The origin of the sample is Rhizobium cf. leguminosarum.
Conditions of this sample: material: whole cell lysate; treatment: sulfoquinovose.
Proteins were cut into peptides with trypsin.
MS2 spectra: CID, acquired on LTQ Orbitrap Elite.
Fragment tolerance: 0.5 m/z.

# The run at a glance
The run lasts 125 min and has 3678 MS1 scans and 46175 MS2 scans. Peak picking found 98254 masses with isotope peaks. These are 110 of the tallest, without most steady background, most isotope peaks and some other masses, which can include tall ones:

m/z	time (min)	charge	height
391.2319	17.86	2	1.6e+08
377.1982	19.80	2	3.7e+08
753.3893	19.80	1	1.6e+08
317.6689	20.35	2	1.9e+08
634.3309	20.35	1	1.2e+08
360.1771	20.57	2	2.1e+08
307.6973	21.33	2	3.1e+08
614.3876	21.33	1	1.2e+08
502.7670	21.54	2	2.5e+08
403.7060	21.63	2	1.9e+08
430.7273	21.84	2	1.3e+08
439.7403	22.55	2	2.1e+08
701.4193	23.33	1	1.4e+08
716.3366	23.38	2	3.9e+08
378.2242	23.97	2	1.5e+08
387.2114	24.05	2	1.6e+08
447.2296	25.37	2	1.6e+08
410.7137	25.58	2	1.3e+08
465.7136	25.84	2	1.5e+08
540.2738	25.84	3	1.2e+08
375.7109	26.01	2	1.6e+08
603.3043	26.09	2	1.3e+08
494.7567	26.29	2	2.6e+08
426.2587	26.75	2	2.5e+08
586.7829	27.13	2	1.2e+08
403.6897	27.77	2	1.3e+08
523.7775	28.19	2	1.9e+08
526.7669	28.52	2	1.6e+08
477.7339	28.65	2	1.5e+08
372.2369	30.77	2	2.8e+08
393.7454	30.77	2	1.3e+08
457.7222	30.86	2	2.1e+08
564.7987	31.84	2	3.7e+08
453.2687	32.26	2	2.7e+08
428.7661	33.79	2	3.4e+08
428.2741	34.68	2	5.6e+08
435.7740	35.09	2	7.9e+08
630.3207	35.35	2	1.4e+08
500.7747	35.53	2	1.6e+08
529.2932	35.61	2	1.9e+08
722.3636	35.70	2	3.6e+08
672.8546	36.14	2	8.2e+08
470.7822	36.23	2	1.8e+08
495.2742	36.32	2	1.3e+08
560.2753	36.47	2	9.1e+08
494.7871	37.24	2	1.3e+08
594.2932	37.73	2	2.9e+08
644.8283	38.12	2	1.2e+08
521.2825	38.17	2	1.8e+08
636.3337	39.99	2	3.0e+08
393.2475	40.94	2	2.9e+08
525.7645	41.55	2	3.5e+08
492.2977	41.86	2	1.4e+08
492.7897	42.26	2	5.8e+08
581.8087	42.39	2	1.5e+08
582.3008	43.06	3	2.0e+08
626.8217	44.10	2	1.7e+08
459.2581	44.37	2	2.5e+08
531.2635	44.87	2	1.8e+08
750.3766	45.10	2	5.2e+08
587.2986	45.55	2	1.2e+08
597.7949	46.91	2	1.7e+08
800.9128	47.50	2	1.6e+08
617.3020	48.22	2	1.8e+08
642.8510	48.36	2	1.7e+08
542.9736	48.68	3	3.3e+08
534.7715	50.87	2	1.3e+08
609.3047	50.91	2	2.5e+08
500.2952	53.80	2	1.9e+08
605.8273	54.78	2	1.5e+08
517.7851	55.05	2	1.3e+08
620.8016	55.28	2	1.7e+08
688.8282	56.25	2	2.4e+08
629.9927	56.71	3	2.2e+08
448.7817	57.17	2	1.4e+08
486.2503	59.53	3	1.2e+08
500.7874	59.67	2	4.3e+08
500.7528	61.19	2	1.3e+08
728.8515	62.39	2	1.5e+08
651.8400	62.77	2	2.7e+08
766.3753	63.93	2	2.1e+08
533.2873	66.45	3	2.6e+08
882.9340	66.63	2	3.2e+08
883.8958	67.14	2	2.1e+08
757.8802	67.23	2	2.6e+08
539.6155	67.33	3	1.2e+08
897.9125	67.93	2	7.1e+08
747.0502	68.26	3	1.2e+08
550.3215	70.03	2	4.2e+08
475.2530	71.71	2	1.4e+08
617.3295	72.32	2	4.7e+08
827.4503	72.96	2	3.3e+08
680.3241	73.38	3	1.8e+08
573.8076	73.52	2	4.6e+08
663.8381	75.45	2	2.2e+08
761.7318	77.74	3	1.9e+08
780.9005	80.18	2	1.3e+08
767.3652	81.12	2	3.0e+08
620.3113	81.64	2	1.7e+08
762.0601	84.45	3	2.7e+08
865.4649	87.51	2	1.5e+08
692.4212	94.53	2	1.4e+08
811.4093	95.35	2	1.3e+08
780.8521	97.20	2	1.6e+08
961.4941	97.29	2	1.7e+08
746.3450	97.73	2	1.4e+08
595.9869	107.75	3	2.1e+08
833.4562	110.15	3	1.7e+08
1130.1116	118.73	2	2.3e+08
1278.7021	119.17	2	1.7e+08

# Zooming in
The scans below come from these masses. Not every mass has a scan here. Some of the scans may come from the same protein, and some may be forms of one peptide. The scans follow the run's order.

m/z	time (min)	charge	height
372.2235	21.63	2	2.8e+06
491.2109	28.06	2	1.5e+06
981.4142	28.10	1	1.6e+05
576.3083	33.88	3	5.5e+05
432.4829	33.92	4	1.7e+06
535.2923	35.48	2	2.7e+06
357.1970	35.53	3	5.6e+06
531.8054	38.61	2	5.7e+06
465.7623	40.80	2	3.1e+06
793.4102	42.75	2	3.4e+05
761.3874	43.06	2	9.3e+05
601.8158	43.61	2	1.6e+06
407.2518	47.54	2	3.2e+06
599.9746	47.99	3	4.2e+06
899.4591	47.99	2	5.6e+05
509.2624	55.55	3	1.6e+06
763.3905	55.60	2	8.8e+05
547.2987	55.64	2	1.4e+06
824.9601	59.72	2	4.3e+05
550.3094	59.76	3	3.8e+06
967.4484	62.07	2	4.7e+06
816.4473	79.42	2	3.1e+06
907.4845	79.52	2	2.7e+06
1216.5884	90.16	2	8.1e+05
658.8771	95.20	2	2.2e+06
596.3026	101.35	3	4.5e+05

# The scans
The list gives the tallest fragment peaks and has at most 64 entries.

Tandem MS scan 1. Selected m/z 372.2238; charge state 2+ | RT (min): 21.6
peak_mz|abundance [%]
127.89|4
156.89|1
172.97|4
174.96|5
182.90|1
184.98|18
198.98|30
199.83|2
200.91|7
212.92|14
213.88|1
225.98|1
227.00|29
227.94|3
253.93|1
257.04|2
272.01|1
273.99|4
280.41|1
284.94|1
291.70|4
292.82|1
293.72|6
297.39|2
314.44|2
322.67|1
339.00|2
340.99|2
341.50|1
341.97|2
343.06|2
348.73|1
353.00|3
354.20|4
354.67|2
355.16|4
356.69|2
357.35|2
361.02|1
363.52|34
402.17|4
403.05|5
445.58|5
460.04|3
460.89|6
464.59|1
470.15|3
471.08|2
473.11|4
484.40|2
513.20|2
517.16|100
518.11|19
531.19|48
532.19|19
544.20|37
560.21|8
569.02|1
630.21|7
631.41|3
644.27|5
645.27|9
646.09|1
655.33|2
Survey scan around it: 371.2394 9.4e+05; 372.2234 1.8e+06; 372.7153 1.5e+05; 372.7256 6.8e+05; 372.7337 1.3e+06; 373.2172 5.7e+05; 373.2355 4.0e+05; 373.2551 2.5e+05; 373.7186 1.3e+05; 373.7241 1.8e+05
Ranking:
#1 LLGGEVR, weak, 45%
#2 VLAGEVR, very weak, 20%
#3 LVEAGVR, very weak, 10%
#4 VIAEGVR, very weak, 5%
Assigned peaks for the leading candidate:
517.16 y5
198.98 a2
227.00 b2
518.11 y5 isotope
630.21 y6
174.96 y1
403.05 y3
273.99 y2
460.04 y4
470.15 b5
631.41 y6 isotope
340.99 b4

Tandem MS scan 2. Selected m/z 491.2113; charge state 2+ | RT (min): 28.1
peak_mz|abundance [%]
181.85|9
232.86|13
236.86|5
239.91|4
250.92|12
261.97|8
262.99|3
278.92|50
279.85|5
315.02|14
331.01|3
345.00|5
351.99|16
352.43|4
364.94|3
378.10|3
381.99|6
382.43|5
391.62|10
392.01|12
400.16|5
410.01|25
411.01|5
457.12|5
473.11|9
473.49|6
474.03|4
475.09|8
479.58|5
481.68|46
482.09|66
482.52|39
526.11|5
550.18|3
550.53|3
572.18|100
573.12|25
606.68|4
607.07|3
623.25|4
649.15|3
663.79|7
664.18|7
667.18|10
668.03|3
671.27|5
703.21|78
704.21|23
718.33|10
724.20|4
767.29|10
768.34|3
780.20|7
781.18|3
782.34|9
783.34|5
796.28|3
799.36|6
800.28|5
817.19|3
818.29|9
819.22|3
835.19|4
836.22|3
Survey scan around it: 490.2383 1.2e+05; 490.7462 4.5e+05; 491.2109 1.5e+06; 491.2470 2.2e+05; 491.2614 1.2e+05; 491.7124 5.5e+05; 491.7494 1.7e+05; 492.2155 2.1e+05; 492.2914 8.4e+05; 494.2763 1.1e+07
Ranking:
#1 YDMPC(cam)PAK, very strong, 99%
Assigned peaks:
572.18 y5
703.21 y6
482.09 p-H2O++
278.92 b2
573.12 y5 isotope
410.01 b3
704.21 y6 isotope
351.99 y6++
315.02 y3
392.01 b3-H2O
250.92 a2
667.18 b5
818.29 y7
475.09 y4
381.99 a3
457.12 y4-H2O
411.01 b3 isotope
835.19 b7
817.19 b7-H2O
668.03 b5 isotope
819.22 y7 isotope
649.15 b5-H2O

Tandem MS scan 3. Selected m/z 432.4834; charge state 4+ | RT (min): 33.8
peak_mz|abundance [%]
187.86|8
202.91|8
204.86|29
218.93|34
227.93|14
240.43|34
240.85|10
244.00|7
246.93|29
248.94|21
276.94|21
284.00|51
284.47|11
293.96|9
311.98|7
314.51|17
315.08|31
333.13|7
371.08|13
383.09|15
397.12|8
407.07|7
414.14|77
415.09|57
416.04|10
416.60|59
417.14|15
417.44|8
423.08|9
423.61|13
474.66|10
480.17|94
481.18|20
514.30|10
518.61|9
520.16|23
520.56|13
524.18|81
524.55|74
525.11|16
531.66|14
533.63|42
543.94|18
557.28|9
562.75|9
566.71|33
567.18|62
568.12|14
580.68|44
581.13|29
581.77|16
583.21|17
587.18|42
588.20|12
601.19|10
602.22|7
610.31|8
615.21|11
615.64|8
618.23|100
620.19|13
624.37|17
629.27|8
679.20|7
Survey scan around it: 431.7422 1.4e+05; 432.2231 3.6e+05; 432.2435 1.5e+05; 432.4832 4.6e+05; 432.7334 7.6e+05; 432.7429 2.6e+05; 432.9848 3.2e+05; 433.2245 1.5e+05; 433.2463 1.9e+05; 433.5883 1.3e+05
Ranking:
#1 PAVFLHGGPGGGISPAHR, very strong, 99%
Assigned peaks:
480.17 y4
524.18 b12++
567.18 y5
580.68 b13++
481.18 y4 isotope
624.37 b14++
383.09 y3
531.66 y12++
568.12 y5 isotope
474.66 y10++
397.12 b4-H2O
311.98 y2
333.13 b6++

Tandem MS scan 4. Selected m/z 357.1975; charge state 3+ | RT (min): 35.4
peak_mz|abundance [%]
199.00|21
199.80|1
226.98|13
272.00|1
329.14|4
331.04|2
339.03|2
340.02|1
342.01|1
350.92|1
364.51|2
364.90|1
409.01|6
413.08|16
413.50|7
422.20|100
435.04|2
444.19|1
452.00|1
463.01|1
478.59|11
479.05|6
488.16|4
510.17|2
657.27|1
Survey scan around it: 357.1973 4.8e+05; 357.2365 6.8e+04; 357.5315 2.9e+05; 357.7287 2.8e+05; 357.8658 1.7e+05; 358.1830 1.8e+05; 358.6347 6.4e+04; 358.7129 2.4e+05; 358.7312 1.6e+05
Ranking:
#1 LIDAFTPHR, very strong, 99%
Assigned peaks:
422.20 y7++
199.00 a2
413.08 b4
226.98 b2
478.59 y8++
409.01 y3
329.14 y5++

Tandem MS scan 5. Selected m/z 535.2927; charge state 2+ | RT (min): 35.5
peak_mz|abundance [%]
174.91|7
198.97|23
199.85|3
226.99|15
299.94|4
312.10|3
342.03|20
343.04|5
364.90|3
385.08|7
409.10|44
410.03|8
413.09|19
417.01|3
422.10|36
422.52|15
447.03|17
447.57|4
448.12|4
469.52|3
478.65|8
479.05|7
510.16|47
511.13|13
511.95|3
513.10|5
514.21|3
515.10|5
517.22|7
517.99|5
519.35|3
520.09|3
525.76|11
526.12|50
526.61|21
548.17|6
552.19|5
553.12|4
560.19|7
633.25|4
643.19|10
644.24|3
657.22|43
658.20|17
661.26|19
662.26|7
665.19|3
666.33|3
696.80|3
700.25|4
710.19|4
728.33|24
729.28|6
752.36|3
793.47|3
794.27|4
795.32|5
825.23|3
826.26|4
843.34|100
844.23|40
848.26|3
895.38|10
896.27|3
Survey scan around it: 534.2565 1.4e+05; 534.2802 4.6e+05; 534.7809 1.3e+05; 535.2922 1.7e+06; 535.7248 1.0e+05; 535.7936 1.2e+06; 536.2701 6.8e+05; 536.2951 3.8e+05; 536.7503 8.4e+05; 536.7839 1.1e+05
Same neutral mass as scan 4, at another charge and at about the same time. Shared peaks include that scan's b2, b4, y3, y7++ and y8++.
Ranking:
#1 LIDAFTPHR, very strong, 99%
Assigned peaks:
843.34 y7
526.12 p-H2O++
510.16 y4
409.10 y3
657.22 y5
844.23 y7 isotope
422.10 y7++
728.33 y6
198.97 a2
342.03 b3
413.09 b4
661.26 b6
658.20 y5 isotope
226.99 b2
511.13 y4 isotope
643.19 b6-H2O
895.38 b8
478.65 y8++
410.03 y3 isotope
560.19 b5
662.26 b6 isotope
729.28 y6 isotope
826.26 y7-NH3
633.25 a6
710.19 y6-H2O
825.23 y7-H2O
896.27 b8 isotope
312.10 y2
644.24 b6-H2O isotope

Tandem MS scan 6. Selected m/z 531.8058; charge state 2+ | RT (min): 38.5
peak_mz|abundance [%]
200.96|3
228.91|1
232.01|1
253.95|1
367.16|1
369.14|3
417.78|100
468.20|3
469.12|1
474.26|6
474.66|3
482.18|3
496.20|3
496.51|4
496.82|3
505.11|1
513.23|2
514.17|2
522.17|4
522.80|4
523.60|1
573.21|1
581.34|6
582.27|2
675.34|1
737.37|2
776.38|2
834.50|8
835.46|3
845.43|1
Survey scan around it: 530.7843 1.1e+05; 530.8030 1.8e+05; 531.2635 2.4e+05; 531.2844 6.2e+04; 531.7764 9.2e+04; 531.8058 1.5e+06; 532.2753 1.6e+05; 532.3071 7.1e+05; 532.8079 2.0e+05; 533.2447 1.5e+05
Ranking:
#1 DIPGVIVHGR, very strong, 99%
Assigned peaks:
417.78 y8++
834.50 y8
474.26 y9++
581.34 y5
522.80 p-H2O++
468.20 y4
835.46 y8 isotope
200.96 a2
482.18 b5
369.14 y3
582.27 y5 isotope
469.12 y4 isotope

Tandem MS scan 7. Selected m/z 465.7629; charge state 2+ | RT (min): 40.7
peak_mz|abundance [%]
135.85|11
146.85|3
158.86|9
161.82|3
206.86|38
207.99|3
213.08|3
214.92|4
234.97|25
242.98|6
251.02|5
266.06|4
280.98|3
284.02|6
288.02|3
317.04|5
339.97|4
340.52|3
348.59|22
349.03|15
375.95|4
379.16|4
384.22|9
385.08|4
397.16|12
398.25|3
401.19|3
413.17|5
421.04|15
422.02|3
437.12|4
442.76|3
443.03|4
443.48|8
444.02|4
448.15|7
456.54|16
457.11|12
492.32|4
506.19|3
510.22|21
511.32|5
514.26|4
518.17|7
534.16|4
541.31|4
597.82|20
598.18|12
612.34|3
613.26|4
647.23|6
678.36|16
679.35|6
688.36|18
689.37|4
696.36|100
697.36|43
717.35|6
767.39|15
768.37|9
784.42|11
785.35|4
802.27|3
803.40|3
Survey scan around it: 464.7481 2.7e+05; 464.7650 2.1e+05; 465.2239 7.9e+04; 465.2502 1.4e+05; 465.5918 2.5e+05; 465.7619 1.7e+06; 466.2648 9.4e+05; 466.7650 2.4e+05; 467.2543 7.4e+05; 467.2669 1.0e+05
Ranking:
#1 YAWLLHK, very strong, 99%
Assigned peaks:
696.36 y5
697.36 y5 isotope
206.86 a2
234.97 b2
348.59 y5++
510.22 y4
678.36 y5-H2O
456.54 p-H2O++
767.39 y6
421.04 b3
397.16 y3
784.42 b6
384.22 y6++
768.37 y6 isotope
647.23 b5
284.02 y2
511.32 y4 isotope
534.16 b4
785.35 b6 isotope
379.16 y3-H2O
266.06 y2-H2O
506.19 a4
398.25 y3 isotope
422.02 b3 isotope

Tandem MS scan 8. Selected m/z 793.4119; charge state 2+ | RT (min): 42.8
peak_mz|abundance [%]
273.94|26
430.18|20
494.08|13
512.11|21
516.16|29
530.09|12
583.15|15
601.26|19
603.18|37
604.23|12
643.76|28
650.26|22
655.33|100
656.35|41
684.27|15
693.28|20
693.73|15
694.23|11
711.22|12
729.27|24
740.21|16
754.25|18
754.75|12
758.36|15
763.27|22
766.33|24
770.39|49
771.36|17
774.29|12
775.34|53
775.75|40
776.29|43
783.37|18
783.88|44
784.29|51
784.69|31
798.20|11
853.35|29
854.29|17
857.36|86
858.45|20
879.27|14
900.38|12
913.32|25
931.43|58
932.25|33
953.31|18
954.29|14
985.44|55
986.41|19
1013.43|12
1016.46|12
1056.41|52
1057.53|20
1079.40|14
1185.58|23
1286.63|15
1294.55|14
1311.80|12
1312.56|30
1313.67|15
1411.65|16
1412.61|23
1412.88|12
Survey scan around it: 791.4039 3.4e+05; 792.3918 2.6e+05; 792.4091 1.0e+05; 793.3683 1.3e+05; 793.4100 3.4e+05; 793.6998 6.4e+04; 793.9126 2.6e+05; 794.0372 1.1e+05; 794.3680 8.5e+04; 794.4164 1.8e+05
Ranking:
#1 SIVTEAQSDPQGVVR, very strong, 99%
Assigned peaks:
655.33 y6
857.36 y8
931.43 b9
985.44 y9
1056.41 y10
784.29 p-H2O++
770.39 y7
656.35 y6 isotope
932.25 b9 isotope
1312.56 b13
643.76 y12++
913.32 b9-H2O
729.27 b7
1185.58 y11
512.11 b5-H2O
430.18 y4
693.28 y13++
858.45 y8 isotope
1057.53 y10 isotope
986.41 y9 isotope
601.26 b6
771.36 y7 isotope
1411.65 b14
1286.63 y12
1313.67 b13 isotope
583.15 b6-H2O
1294.55 b13-H2O
530.09 b5
711.22 b7-H2O

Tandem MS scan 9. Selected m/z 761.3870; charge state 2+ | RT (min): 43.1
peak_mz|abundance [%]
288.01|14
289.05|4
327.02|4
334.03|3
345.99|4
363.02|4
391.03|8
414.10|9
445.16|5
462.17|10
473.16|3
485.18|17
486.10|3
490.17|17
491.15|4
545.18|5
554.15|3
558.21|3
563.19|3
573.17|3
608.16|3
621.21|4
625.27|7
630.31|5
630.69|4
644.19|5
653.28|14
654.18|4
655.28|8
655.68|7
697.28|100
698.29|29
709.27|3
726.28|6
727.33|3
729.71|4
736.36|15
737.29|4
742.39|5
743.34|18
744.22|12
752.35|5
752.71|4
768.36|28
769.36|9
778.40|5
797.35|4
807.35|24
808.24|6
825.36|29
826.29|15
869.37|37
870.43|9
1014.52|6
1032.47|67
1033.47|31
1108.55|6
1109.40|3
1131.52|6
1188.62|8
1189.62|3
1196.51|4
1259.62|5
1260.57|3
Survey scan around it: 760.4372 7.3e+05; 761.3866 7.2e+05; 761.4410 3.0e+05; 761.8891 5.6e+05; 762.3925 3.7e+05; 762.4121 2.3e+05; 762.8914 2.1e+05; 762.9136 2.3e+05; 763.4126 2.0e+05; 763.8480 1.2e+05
Ranking:
#1 VYAGVYTAPDAPAAR, very strong, 99%
Assigned peaks:
697.28 y7
1032.47 y10
869.37 y9
1033.47 y10 isotope
698.29 y7 isotope
825.36 b8
768.36 y8
807.35 b8-H2O
485.18 y5
490.17 b5
826.29 b8 isotope
736.36 b7-H2O
653.28 b6
462.17 a5
870.43 y9 isotope
769.36 y8 isotope
414.10 y4
391.03 b4
1188.62 y12
625.27 a6
808.24 b8-H2O isotope
1108.55 b11
1014.52 y10-H2O
1131.52 y11
726.28 a7
1259.62 y13
630.31 y13++
752.35 p-H2O++
797.35 a8
491.15 b5 isotope
737.29 b7-H2O isotope
654.18 b6 isotope
486.10 y5 isotope
1260.57 y13 isotope
1109.40 b11 isotope
334.03 b3
1189.62 y12 isotope

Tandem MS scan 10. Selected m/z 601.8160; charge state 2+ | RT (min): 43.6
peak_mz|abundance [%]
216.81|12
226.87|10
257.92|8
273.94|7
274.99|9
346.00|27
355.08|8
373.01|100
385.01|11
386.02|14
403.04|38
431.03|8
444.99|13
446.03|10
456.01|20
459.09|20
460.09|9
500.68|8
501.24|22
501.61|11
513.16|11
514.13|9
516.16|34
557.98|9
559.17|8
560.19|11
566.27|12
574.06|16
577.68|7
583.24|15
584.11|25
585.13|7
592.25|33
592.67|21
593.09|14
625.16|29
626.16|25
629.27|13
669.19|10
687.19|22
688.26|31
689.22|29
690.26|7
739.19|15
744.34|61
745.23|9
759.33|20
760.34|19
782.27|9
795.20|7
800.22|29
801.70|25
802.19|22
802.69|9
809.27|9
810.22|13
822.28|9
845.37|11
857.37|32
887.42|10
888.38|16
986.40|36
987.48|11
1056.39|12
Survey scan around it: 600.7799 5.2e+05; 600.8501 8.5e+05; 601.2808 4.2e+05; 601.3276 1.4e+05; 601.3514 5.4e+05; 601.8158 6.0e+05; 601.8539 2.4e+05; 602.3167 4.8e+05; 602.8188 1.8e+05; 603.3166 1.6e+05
Ranking:
#1 SEEIDLIQQK, very strong, 99%
Assigned peaks:
373.01 y6++
744.34 y6
403.04 y3
986.40 y8
516.16 y4
857.37 y7
800.22 b7
346.00 b3
687.19 b6
592.67 p-H2O++
459.09 b4
574.06 b5
629.27 y5
1056.39 b9
216.81 b2
987.48 y8 isotope
385.01 y3-H2O
669.19 b6-H2O
745.23 y6 isotope
274.99 y2
782.27 b7-H2O
431.03 a4
257.92 y2-NH3

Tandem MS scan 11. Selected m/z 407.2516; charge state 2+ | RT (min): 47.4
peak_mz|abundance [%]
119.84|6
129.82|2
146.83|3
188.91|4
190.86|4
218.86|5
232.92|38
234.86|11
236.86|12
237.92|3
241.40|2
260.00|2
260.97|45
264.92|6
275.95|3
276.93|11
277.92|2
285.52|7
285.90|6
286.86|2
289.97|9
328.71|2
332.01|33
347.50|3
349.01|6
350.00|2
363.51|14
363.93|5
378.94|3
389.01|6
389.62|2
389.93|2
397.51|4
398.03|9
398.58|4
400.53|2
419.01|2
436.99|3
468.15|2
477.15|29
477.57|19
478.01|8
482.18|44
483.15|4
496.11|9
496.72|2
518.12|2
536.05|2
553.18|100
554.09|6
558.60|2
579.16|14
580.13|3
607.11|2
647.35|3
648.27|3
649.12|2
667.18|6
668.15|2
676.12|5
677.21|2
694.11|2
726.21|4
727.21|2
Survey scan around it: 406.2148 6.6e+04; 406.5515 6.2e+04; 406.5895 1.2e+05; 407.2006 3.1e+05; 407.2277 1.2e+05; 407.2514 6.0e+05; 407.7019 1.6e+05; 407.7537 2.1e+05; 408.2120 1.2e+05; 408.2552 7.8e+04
Ranking: unidentified

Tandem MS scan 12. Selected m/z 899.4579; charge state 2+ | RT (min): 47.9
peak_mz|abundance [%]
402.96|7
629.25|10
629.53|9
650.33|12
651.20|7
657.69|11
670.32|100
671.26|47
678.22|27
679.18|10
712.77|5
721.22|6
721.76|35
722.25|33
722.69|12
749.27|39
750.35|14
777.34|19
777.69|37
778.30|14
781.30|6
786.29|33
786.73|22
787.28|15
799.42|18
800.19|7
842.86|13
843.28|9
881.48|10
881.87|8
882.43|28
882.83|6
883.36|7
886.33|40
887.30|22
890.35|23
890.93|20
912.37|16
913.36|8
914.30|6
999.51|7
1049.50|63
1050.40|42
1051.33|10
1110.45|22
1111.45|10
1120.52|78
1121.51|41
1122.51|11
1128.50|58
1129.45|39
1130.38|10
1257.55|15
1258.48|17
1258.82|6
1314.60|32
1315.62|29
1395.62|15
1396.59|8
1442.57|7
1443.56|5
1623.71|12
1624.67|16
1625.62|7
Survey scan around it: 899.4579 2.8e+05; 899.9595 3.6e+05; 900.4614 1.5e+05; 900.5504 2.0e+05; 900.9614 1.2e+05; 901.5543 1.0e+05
Ranking:
#1 LIEGAGHAYSEPGILDR, very strong, 99%
Assigned peaks:
670.32 y6
1120.52 y10
1049.50 y9
1128.50 b11
671.26 y6 isotope
1050.40 y9 isotope
1121.51 y10 isotope
886.33 y8
749.27 b8
1129.45 b11 isotope
721.76 y14++
786.29 y15++
1314.60 y12
1315.62 y12 isotope
678.22 b7
890.35 p-H2O++
887.30 y8 isotope
1110.45 b11-H2O
777.34 y15-H2O++
799.42 y7
912.37 b9
1257.55 y11
1395.62 b14
750.35 b8 isotope
842.86 y16++
1623.71 b16
650.33 a7
657.69 y12++
629.25 y11++
679.18 b7 isotope
1111.45 b11-H2O isotope
1396.59 b14 isotope
913.36 b9 isotope
1442.57 y14
999.51 b10
781.30 y7-H2O
712.77 y14-H2O++
1443.56 y14 isotope

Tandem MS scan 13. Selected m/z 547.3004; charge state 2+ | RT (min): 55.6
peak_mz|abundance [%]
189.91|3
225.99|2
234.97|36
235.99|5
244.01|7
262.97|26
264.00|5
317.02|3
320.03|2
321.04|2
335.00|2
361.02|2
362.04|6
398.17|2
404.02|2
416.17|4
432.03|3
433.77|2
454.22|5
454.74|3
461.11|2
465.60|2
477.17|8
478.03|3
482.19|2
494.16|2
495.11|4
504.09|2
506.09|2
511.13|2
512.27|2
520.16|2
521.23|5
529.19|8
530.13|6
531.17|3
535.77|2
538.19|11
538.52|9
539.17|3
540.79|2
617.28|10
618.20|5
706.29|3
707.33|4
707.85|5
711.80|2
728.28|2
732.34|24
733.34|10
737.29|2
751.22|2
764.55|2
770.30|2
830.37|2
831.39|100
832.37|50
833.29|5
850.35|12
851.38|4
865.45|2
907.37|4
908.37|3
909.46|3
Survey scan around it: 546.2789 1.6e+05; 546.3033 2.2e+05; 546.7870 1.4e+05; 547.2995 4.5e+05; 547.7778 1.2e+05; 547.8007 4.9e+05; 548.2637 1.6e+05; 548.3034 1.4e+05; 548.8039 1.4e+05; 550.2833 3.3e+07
Ranking:
#1 YVVDPYLPK, very strong, 99%
Assigned peaks:
831.39 y7
832.37 y7 isotope
234.97 a2
262.97 b2
732.34 y6
850.35 b7
538.19 p-H2O++
617.28 y5
733.34 y6 isotope
477.17 b4
244.01 y2
362.04 b3
618.20 y5 isotope
851.38 b7 isotope
416.17 y7++
478.03 b4 isotope
737.29 b6

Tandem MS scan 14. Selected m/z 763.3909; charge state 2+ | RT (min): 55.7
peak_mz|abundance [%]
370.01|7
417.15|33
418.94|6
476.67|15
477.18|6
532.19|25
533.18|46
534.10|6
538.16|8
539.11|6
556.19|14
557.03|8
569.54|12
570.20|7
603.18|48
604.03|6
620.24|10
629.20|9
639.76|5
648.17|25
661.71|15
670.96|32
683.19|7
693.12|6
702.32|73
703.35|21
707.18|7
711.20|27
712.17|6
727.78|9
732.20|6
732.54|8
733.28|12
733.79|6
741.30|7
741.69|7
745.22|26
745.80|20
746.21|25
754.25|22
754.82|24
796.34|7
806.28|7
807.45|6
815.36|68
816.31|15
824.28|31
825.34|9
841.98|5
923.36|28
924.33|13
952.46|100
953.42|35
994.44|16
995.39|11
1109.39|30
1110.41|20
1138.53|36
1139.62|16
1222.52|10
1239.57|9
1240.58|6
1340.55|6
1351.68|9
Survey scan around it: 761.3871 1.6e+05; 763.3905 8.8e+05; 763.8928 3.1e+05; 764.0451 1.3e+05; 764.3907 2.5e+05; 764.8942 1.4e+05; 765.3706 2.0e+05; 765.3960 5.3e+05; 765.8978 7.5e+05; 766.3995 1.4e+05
Ranking:
#1 ANTTWHLVADIER, very strong, 99%
Assigned peaks:
952.46 y8
702.32 y6
815.36 y7
603.18 y5
1138.53 y9
953.42 y8 isotope
417.15 y3
670.96 y11++
824.28 b7
1109.39 b10
923.36 b8
711.20 b6
532.19 y4
754.25 p-H2O++
703.35 y6 isotope
1110.41 b10 isotope
1139.62 y9 isotope
994.44 b9
476.67 y8++
661.71 y11-H2O++
816.31 y7 isotope
556.19 b5-H2O
924.33 b8 isotope
995.39 b9 isotope
620.24 y10++
1222.52 b11
1239.57 y10
1351.68 b12
825.34 b7 isotope
727.78 y12++
806.28 b7-H2O
370.01 b4-H2O
683.19 a6
796.34 a7
1240.58 y10 isotope
604.03 y5 isotope
712.17 b6 isotope
1340.55 y11
693.12 b6-H2O

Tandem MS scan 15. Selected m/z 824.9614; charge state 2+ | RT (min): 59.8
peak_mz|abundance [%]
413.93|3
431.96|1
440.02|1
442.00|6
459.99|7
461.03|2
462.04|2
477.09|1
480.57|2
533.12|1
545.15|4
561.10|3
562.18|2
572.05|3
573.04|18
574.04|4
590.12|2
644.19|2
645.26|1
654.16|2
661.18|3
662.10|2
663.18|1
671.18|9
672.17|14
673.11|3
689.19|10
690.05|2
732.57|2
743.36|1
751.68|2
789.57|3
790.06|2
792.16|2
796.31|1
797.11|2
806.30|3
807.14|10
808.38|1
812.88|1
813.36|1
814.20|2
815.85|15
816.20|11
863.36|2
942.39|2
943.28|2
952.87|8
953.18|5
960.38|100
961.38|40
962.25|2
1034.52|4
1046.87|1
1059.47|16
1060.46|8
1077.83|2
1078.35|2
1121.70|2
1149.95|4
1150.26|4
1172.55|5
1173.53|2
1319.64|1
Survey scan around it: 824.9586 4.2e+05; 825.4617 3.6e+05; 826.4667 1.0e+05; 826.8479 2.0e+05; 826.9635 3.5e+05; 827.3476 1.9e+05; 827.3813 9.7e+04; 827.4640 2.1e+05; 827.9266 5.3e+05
Ranking:
#1 QGGSFIVPPNLVHGVK, very strong, 99%
Assigned peaks:
960.38 y9
961.38 y9 isotope
573.04 b6-NH3
1059.47 y10
815.85 p-H2O++
672.17 b7-NH3
689.19 b7
671.18 b7-H2O
1060.46 y10 isotope
459.99 b5-NH3
1172.55 y11
574.04 b6-NH3 isotope
572.05 b6-H2O
673.11 b7-NH3 isotope
661.18 a7
590.12 b6
1173.53 y11 isotope
690.05 b7 isotope
461.03 b5-NH3 isotope

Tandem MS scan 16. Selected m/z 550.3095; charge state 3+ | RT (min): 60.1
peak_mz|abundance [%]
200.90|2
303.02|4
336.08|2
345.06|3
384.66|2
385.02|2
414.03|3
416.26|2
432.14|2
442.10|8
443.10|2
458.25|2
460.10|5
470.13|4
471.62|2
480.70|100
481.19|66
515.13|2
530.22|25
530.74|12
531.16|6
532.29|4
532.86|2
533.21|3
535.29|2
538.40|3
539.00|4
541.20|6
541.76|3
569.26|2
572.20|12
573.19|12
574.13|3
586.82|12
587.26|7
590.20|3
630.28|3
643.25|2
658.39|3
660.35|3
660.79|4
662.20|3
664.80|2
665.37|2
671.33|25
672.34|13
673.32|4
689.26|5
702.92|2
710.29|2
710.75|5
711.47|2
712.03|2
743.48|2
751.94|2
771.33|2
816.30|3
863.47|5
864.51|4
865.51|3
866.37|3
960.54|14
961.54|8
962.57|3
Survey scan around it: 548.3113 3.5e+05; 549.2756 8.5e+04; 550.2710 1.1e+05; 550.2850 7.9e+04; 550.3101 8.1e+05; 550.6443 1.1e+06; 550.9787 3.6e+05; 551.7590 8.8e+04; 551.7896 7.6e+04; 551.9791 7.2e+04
The same neutral mass as scan 15, in a different charge state and at about the same time. Shared peaks include that scan's b6, b7 and y9.
Ranking:
#1 QGGSFIVPPNLVHGVK, very strong, 99%
Assigned peaks:
480.70 y9++
530.22 y10++
671.33 b7-H2O
960.54 y9
672.34 b7-H2O isotope
586.82 y11++
572.20 b6-H2O
961.54 y9 isotope
689.26 b7
460.10 b5-NH3
863.47 y8
303.02 y3
660.35 y12++
590.20 b6
432.14 y8++

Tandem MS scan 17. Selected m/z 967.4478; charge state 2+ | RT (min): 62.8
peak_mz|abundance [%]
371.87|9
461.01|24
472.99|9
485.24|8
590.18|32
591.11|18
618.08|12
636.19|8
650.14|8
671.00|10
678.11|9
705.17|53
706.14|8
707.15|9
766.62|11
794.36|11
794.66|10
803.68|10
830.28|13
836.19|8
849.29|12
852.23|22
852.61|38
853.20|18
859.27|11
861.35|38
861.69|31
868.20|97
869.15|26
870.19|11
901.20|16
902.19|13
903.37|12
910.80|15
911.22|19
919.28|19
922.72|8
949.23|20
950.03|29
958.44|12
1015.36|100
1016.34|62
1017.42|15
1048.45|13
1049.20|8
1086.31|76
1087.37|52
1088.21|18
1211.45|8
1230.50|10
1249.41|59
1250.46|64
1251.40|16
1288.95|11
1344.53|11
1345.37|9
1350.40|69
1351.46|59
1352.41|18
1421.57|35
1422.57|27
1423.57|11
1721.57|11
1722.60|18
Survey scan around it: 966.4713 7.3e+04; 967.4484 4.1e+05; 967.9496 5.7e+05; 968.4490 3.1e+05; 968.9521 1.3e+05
Ranking: no peptide assigned

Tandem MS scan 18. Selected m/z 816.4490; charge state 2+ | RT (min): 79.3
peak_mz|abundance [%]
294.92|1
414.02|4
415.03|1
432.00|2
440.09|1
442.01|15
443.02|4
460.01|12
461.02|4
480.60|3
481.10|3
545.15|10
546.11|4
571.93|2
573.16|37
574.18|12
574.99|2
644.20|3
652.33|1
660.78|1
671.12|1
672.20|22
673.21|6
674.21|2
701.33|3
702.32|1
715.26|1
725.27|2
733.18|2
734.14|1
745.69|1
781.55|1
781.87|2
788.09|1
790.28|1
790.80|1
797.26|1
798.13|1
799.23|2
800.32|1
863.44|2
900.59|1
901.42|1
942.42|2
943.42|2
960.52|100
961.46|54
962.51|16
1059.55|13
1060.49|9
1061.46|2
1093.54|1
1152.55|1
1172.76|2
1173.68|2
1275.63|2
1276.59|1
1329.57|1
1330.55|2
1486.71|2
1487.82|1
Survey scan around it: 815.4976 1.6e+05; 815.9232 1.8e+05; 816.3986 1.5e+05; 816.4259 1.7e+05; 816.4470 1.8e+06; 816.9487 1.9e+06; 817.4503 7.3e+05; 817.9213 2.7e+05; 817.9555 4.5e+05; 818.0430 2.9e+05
Against scan 16, this peptide measures about 17.02 Da lighter. The peaks in common include that scan's y9 and y9++. Moved by the same mass: scan 16's b6 to 573.16, b7 to 672.20.
Ranking:
#1 (pyro)-QGGSFIVPPNLVHGVK, very strong, 99%
Assigned peaks:
960.52 y9
961.46 y9 isotope
573.16 b6
672.20 b7
442.01 b5-H2O
1059.55 y10
574.18 b6 isotope
460.01 b5
545.15 a6
1060.49 y10 isotope
673.21 b7 isotope
461.02 b5 isotope
480.60 y9++
644.20 a7
432.00 a5
652.33 y6
1329.57 b13

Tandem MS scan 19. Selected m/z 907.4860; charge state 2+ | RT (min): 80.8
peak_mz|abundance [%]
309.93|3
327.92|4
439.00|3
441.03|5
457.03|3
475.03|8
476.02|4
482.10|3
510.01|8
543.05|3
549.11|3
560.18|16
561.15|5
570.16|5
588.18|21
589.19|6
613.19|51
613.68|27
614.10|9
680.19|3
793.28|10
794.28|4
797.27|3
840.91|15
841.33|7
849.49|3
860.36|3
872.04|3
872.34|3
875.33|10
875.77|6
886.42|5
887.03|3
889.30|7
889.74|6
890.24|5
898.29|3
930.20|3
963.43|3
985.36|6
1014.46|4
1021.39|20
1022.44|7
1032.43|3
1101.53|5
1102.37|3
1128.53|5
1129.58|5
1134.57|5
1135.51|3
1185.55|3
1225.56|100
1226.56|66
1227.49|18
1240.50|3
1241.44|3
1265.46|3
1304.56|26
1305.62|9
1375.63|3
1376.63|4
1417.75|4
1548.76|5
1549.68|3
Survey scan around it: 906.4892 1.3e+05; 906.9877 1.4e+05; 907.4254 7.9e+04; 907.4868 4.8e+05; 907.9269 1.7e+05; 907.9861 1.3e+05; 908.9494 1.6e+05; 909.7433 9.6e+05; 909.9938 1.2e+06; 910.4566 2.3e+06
Ranking:
#1 HQMLGLLPVVTSYAER, weak, 50%
Assigned peaks:
1304.56 y12
1021.39 y9
793.28 b7
1305.62 y12 isotope
510.01 b4
1022.44 y9 isotope
1548.76 y14
1134.57 y10
1417.75 y13
794.28 b7 isotope
1549.68 y14 isotope
1135.51 y10 isotope
549.11 b5-H2O
872.34 b8-H2O
680.19 b6
482.10 a4

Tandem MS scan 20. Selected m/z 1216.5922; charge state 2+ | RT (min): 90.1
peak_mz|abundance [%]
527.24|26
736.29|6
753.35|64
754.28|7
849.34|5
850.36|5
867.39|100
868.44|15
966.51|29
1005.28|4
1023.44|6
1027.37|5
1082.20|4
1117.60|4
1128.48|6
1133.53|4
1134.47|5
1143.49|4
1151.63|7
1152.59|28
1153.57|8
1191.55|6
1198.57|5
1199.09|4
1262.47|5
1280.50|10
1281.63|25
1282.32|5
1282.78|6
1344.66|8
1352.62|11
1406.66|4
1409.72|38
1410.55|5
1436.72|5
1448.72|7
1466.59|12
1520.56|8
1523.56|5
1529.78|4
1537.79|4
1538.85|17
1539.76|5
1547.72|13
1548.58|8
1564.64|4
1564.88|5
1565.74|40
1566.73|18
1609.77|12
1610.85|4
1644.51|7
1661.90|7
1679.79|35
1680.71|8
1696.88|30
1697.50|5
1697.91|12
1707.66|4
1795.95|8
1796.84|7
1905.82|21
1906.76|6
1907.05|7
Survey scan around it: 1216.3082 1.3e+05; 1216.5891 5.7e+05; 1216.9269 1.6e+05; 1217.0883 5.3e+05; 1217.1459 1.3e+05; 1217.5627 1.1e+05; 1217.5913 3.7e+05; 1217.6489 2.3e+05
Ranking:
#1 SSSDLFVSAEGAEWVNPEPGVVR, very strong, 99%
Assigned peaks:
867.39 y8
753.35 y7
1565.74 b15
1409.72 y13
1679.79 b16
1696.88 y16
966.51 y9
1152.59 y10
527.24 y5
1281.63 y11
1905.82 b18
1566.73 b15 isotope
1538.85 y14
868.44 y8 isotope
1547.72 b15-H2O
1466.59 b14
1609.77 y15
1352.62 y12
1280.50 b13
1795.95 y17
1680.71 b16 isotope
1153.57 y10 isotope
1548.58 b15-H2O isotope
1151.63 b12
754.28 y7 isotope
1796.84 y17 isotope
1448.72 b14-H2O
1023.44 b10
1906.76 b18 isotope
736.29 b7
850.36 y8-NH3
1262.47 b13-H2O
1410.55 y13 isotope
1539.76 y14 isotope
1133.53 b12-H2O
1537.79 a15
1610.85 y15 isotope

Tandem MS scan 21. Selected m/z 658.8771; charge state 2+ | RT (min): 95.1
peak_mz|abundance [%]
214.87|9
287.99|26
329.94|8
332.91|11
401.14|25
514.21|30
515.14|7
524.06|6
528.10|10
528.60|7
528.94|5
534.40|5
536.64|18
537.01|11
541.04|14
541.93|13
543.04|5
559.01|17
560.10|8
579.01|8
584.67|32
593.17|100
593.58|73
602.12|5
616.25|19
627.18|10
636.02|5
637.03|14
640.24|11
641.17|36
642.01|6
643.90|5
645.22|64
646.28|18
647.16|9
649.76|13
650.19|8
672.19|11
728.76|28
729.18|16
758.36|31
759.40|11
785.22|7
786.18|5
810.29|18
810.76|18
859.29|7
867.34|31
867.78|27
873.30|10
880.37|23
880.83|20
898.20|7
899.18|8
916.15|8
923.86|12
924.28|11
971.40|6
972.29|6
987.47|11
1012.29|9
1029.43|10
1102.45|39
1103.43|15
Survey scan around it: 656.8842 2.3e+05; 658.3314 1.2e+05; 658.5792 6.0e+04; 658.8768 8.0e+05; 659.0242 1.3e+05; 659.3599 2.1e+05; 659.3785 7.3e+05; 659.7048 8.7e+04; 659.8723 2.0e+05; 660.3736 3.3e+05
Ranking: unidentified

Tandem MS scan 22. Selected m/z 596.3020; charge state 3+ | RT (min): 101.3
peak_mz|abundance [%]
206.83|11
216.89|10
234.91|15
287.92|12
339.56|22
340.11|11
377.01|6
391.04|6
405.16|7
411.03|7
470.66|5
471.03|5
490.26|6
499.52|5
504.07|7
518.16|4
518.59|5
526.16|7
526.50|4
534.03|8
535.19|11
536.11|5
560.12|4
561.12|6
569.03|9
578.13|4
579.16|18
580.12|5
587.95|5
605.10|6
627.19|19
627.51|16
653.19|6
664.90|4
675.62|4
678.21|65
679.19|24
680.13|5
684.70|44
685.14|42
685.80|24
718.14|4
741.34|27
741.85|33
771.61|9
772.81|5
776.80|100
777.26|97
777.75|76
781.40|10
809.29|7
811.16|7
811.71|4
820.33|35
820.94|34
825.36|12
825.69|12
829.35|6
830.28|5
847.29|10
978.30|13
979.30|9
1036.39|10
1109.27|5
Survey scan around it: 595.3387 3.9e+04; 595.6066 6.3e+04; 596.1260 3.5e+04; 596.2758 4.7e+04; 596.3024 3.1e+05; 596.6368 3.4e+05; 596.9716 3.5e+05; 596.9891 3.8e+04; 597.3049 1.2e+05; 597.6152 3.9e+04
Ranking:
#1 FSALDALEMMPGIHVR, very strong, 99%
Assigned peaks:
776.80 y14++
678.21 y6
684.70 y12++
820.33 y15++
741.85 y13++
679.19 y6 isotope
339.56 y6++
627.19 y11++
234.91 b2
978.30 b9
287.92 b3-H2O
206.83 a2
535.19 y9++
216.89 b2-H2O
847.29 b8
979.30 b9 isotope
534.03 b5
809.29 y7
405.16 y7++
411.03 y3
605.10 b6
829.35 b8-H2O
470.66 y8++
1109.27 b10
718.14 b7

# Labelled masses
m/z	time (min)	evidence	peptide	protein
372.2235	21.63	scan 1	LLGGEVR (only a guess)	L-alanine-DL-glutamate epimerase-like enolase superfamily enzyme (A0A7Z0IX50), if the peptide is right
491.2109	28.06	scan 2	YDMPC(cam)PAK	Proline iminopeptidase (A0A1L3Z9Q2)
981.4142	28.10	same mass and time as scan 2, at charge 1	YDMPC(cam)PAK	Proline iminopeptidase (A0A1L3Z9Q2)
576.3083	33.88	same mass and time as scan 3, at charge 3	PAVFLHGGPGGGISPAHR	Proline iminopeptidase (A0A1L3Z9Q2)
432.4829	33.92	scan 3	PAVFLHGGPGGGISPAHR	Proline iminopeptidase (A0A1L3Z9Q2)
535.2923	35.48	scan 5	LIDAFTPHR	Pectin degradation protein KdgF (Modular protein) (A0A2K9ZF64)
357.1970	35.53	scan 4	LIDAFTPHR	Pectin degradation protein KdgF (Modular protein) (A0A2K9ZF64)
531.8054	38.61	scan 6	DIPGVIVHGR	Proline iminopeptidase (A0A1L3Z9Q2)
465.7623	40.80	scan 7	YAWLLHK	Proline iminopeptidase (A0A1L3Z9Q2)
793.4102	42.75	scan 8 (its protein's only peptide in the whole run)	SIVTEAQSDPQGVVR	HTH-type transcriptional regulator TtuA (A0A179BAF3) (rests on one peptide)
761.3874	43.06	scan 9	VYAGVYTAPDAPAAR	L-alanine-DL-glutamate epimerase-like enolase superfamily enzyme (A0A7Z0IX50)
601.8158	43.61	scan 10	SEEIDLIQQK	Nicotinamidase (A0A179BXZ2)
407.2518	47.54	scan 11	unknown	-
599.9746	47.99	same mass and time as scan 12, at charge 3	LIEGAGHAYSEPGILDR	a variant or close relative of Proline iminopeptidase (A0A1L3Z9Q2)
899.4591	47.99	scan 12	LIEGAGHAYSEPGILDR	a variant or close relative of Proline iminopeptidase (A0A1L3Z9Q2)
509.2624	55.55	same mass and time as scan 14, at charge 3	ANTTWHLVADIER	Proline iminopeptidase (A0A1L3Z9Q2)
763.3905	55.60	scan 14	ANTTWHLVADIER	Proline iminopeptidase (A0A1L3Z9Q2)
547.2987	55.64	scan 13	YVVDPYLPK	L-alanine-DL-glutamate epimerase-like enolase superfamily enzyme (A0A7Z0IX50)
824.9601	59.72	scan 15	QGGSFIVPPNLVHGVK	Pectin degradation protein KdgF (Modular protein) (A0A2K9ZF64)
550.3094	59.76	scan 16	QGGSFIVPPNLVHGVK	Pectin degradation protein KdgF (Modular protein) (A0A2K9ZF64)
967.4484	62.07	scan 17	unknown	-
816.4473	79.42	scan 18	(pyro)-QGGSFIVPPNLVHGVK	Pectin degradation protein KdgF (Modular protein) (A0A2K9ZF64)
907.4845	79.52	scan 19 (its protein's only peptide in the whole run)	HQMLGLLPVVTSYAER (only a guess)	Cobyrinate a,c-diamide synthase (A0ACD5FB51), if the peptide is right (rests on one peptide)
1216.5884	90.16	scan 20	SSSDLFVSAEGAEWVNPEPGVVR	Pectin degradation protein KdgF (Modular protein) (A0A2K9ZF64)
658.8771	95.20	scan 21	unknown	-
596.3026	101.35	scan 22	FSALDALEMMPGIHVR	Nicotinamidase (A0A179BXZ2)

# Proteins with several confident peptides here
- Scans 2, 3, 6, 7, 12 and 14: 6 peptides of Proline iminopeptidase (BMW22_12845, A0A1L3Z9Q2, Rhizobium leguminosarum) or of its close relatives.
- Scans 4, 5, 15, 16, 18 and 20: 3 peptides of Pectin degradation protein KdgF (Modular protein) (CUJ84_pRLN2000367, A0A2K9ZF64, Rhizobium leguminosarum). These scans cover residues 17-39, 92-107 and 114-122 of its 127 residues.
- Scans 9 and 13: 2 peptides of L-alanine-DL-glutamate epimerase-like enolase superfamily enzyme (GGI64_001687, A0A7Z0IX50, Rhizobium leguminosarum). These scans cover residues 120-134 and 343-351 of its 396 residues. Scan 1 may belong here too.
- Scans 10 and 22: 2 peptides of Nicotinamidase (A4U53_15250, A0A179BXZ2, Rhizobium leguminosarum). These scans cover residues 99-108 and 156-171 of its 208 residues.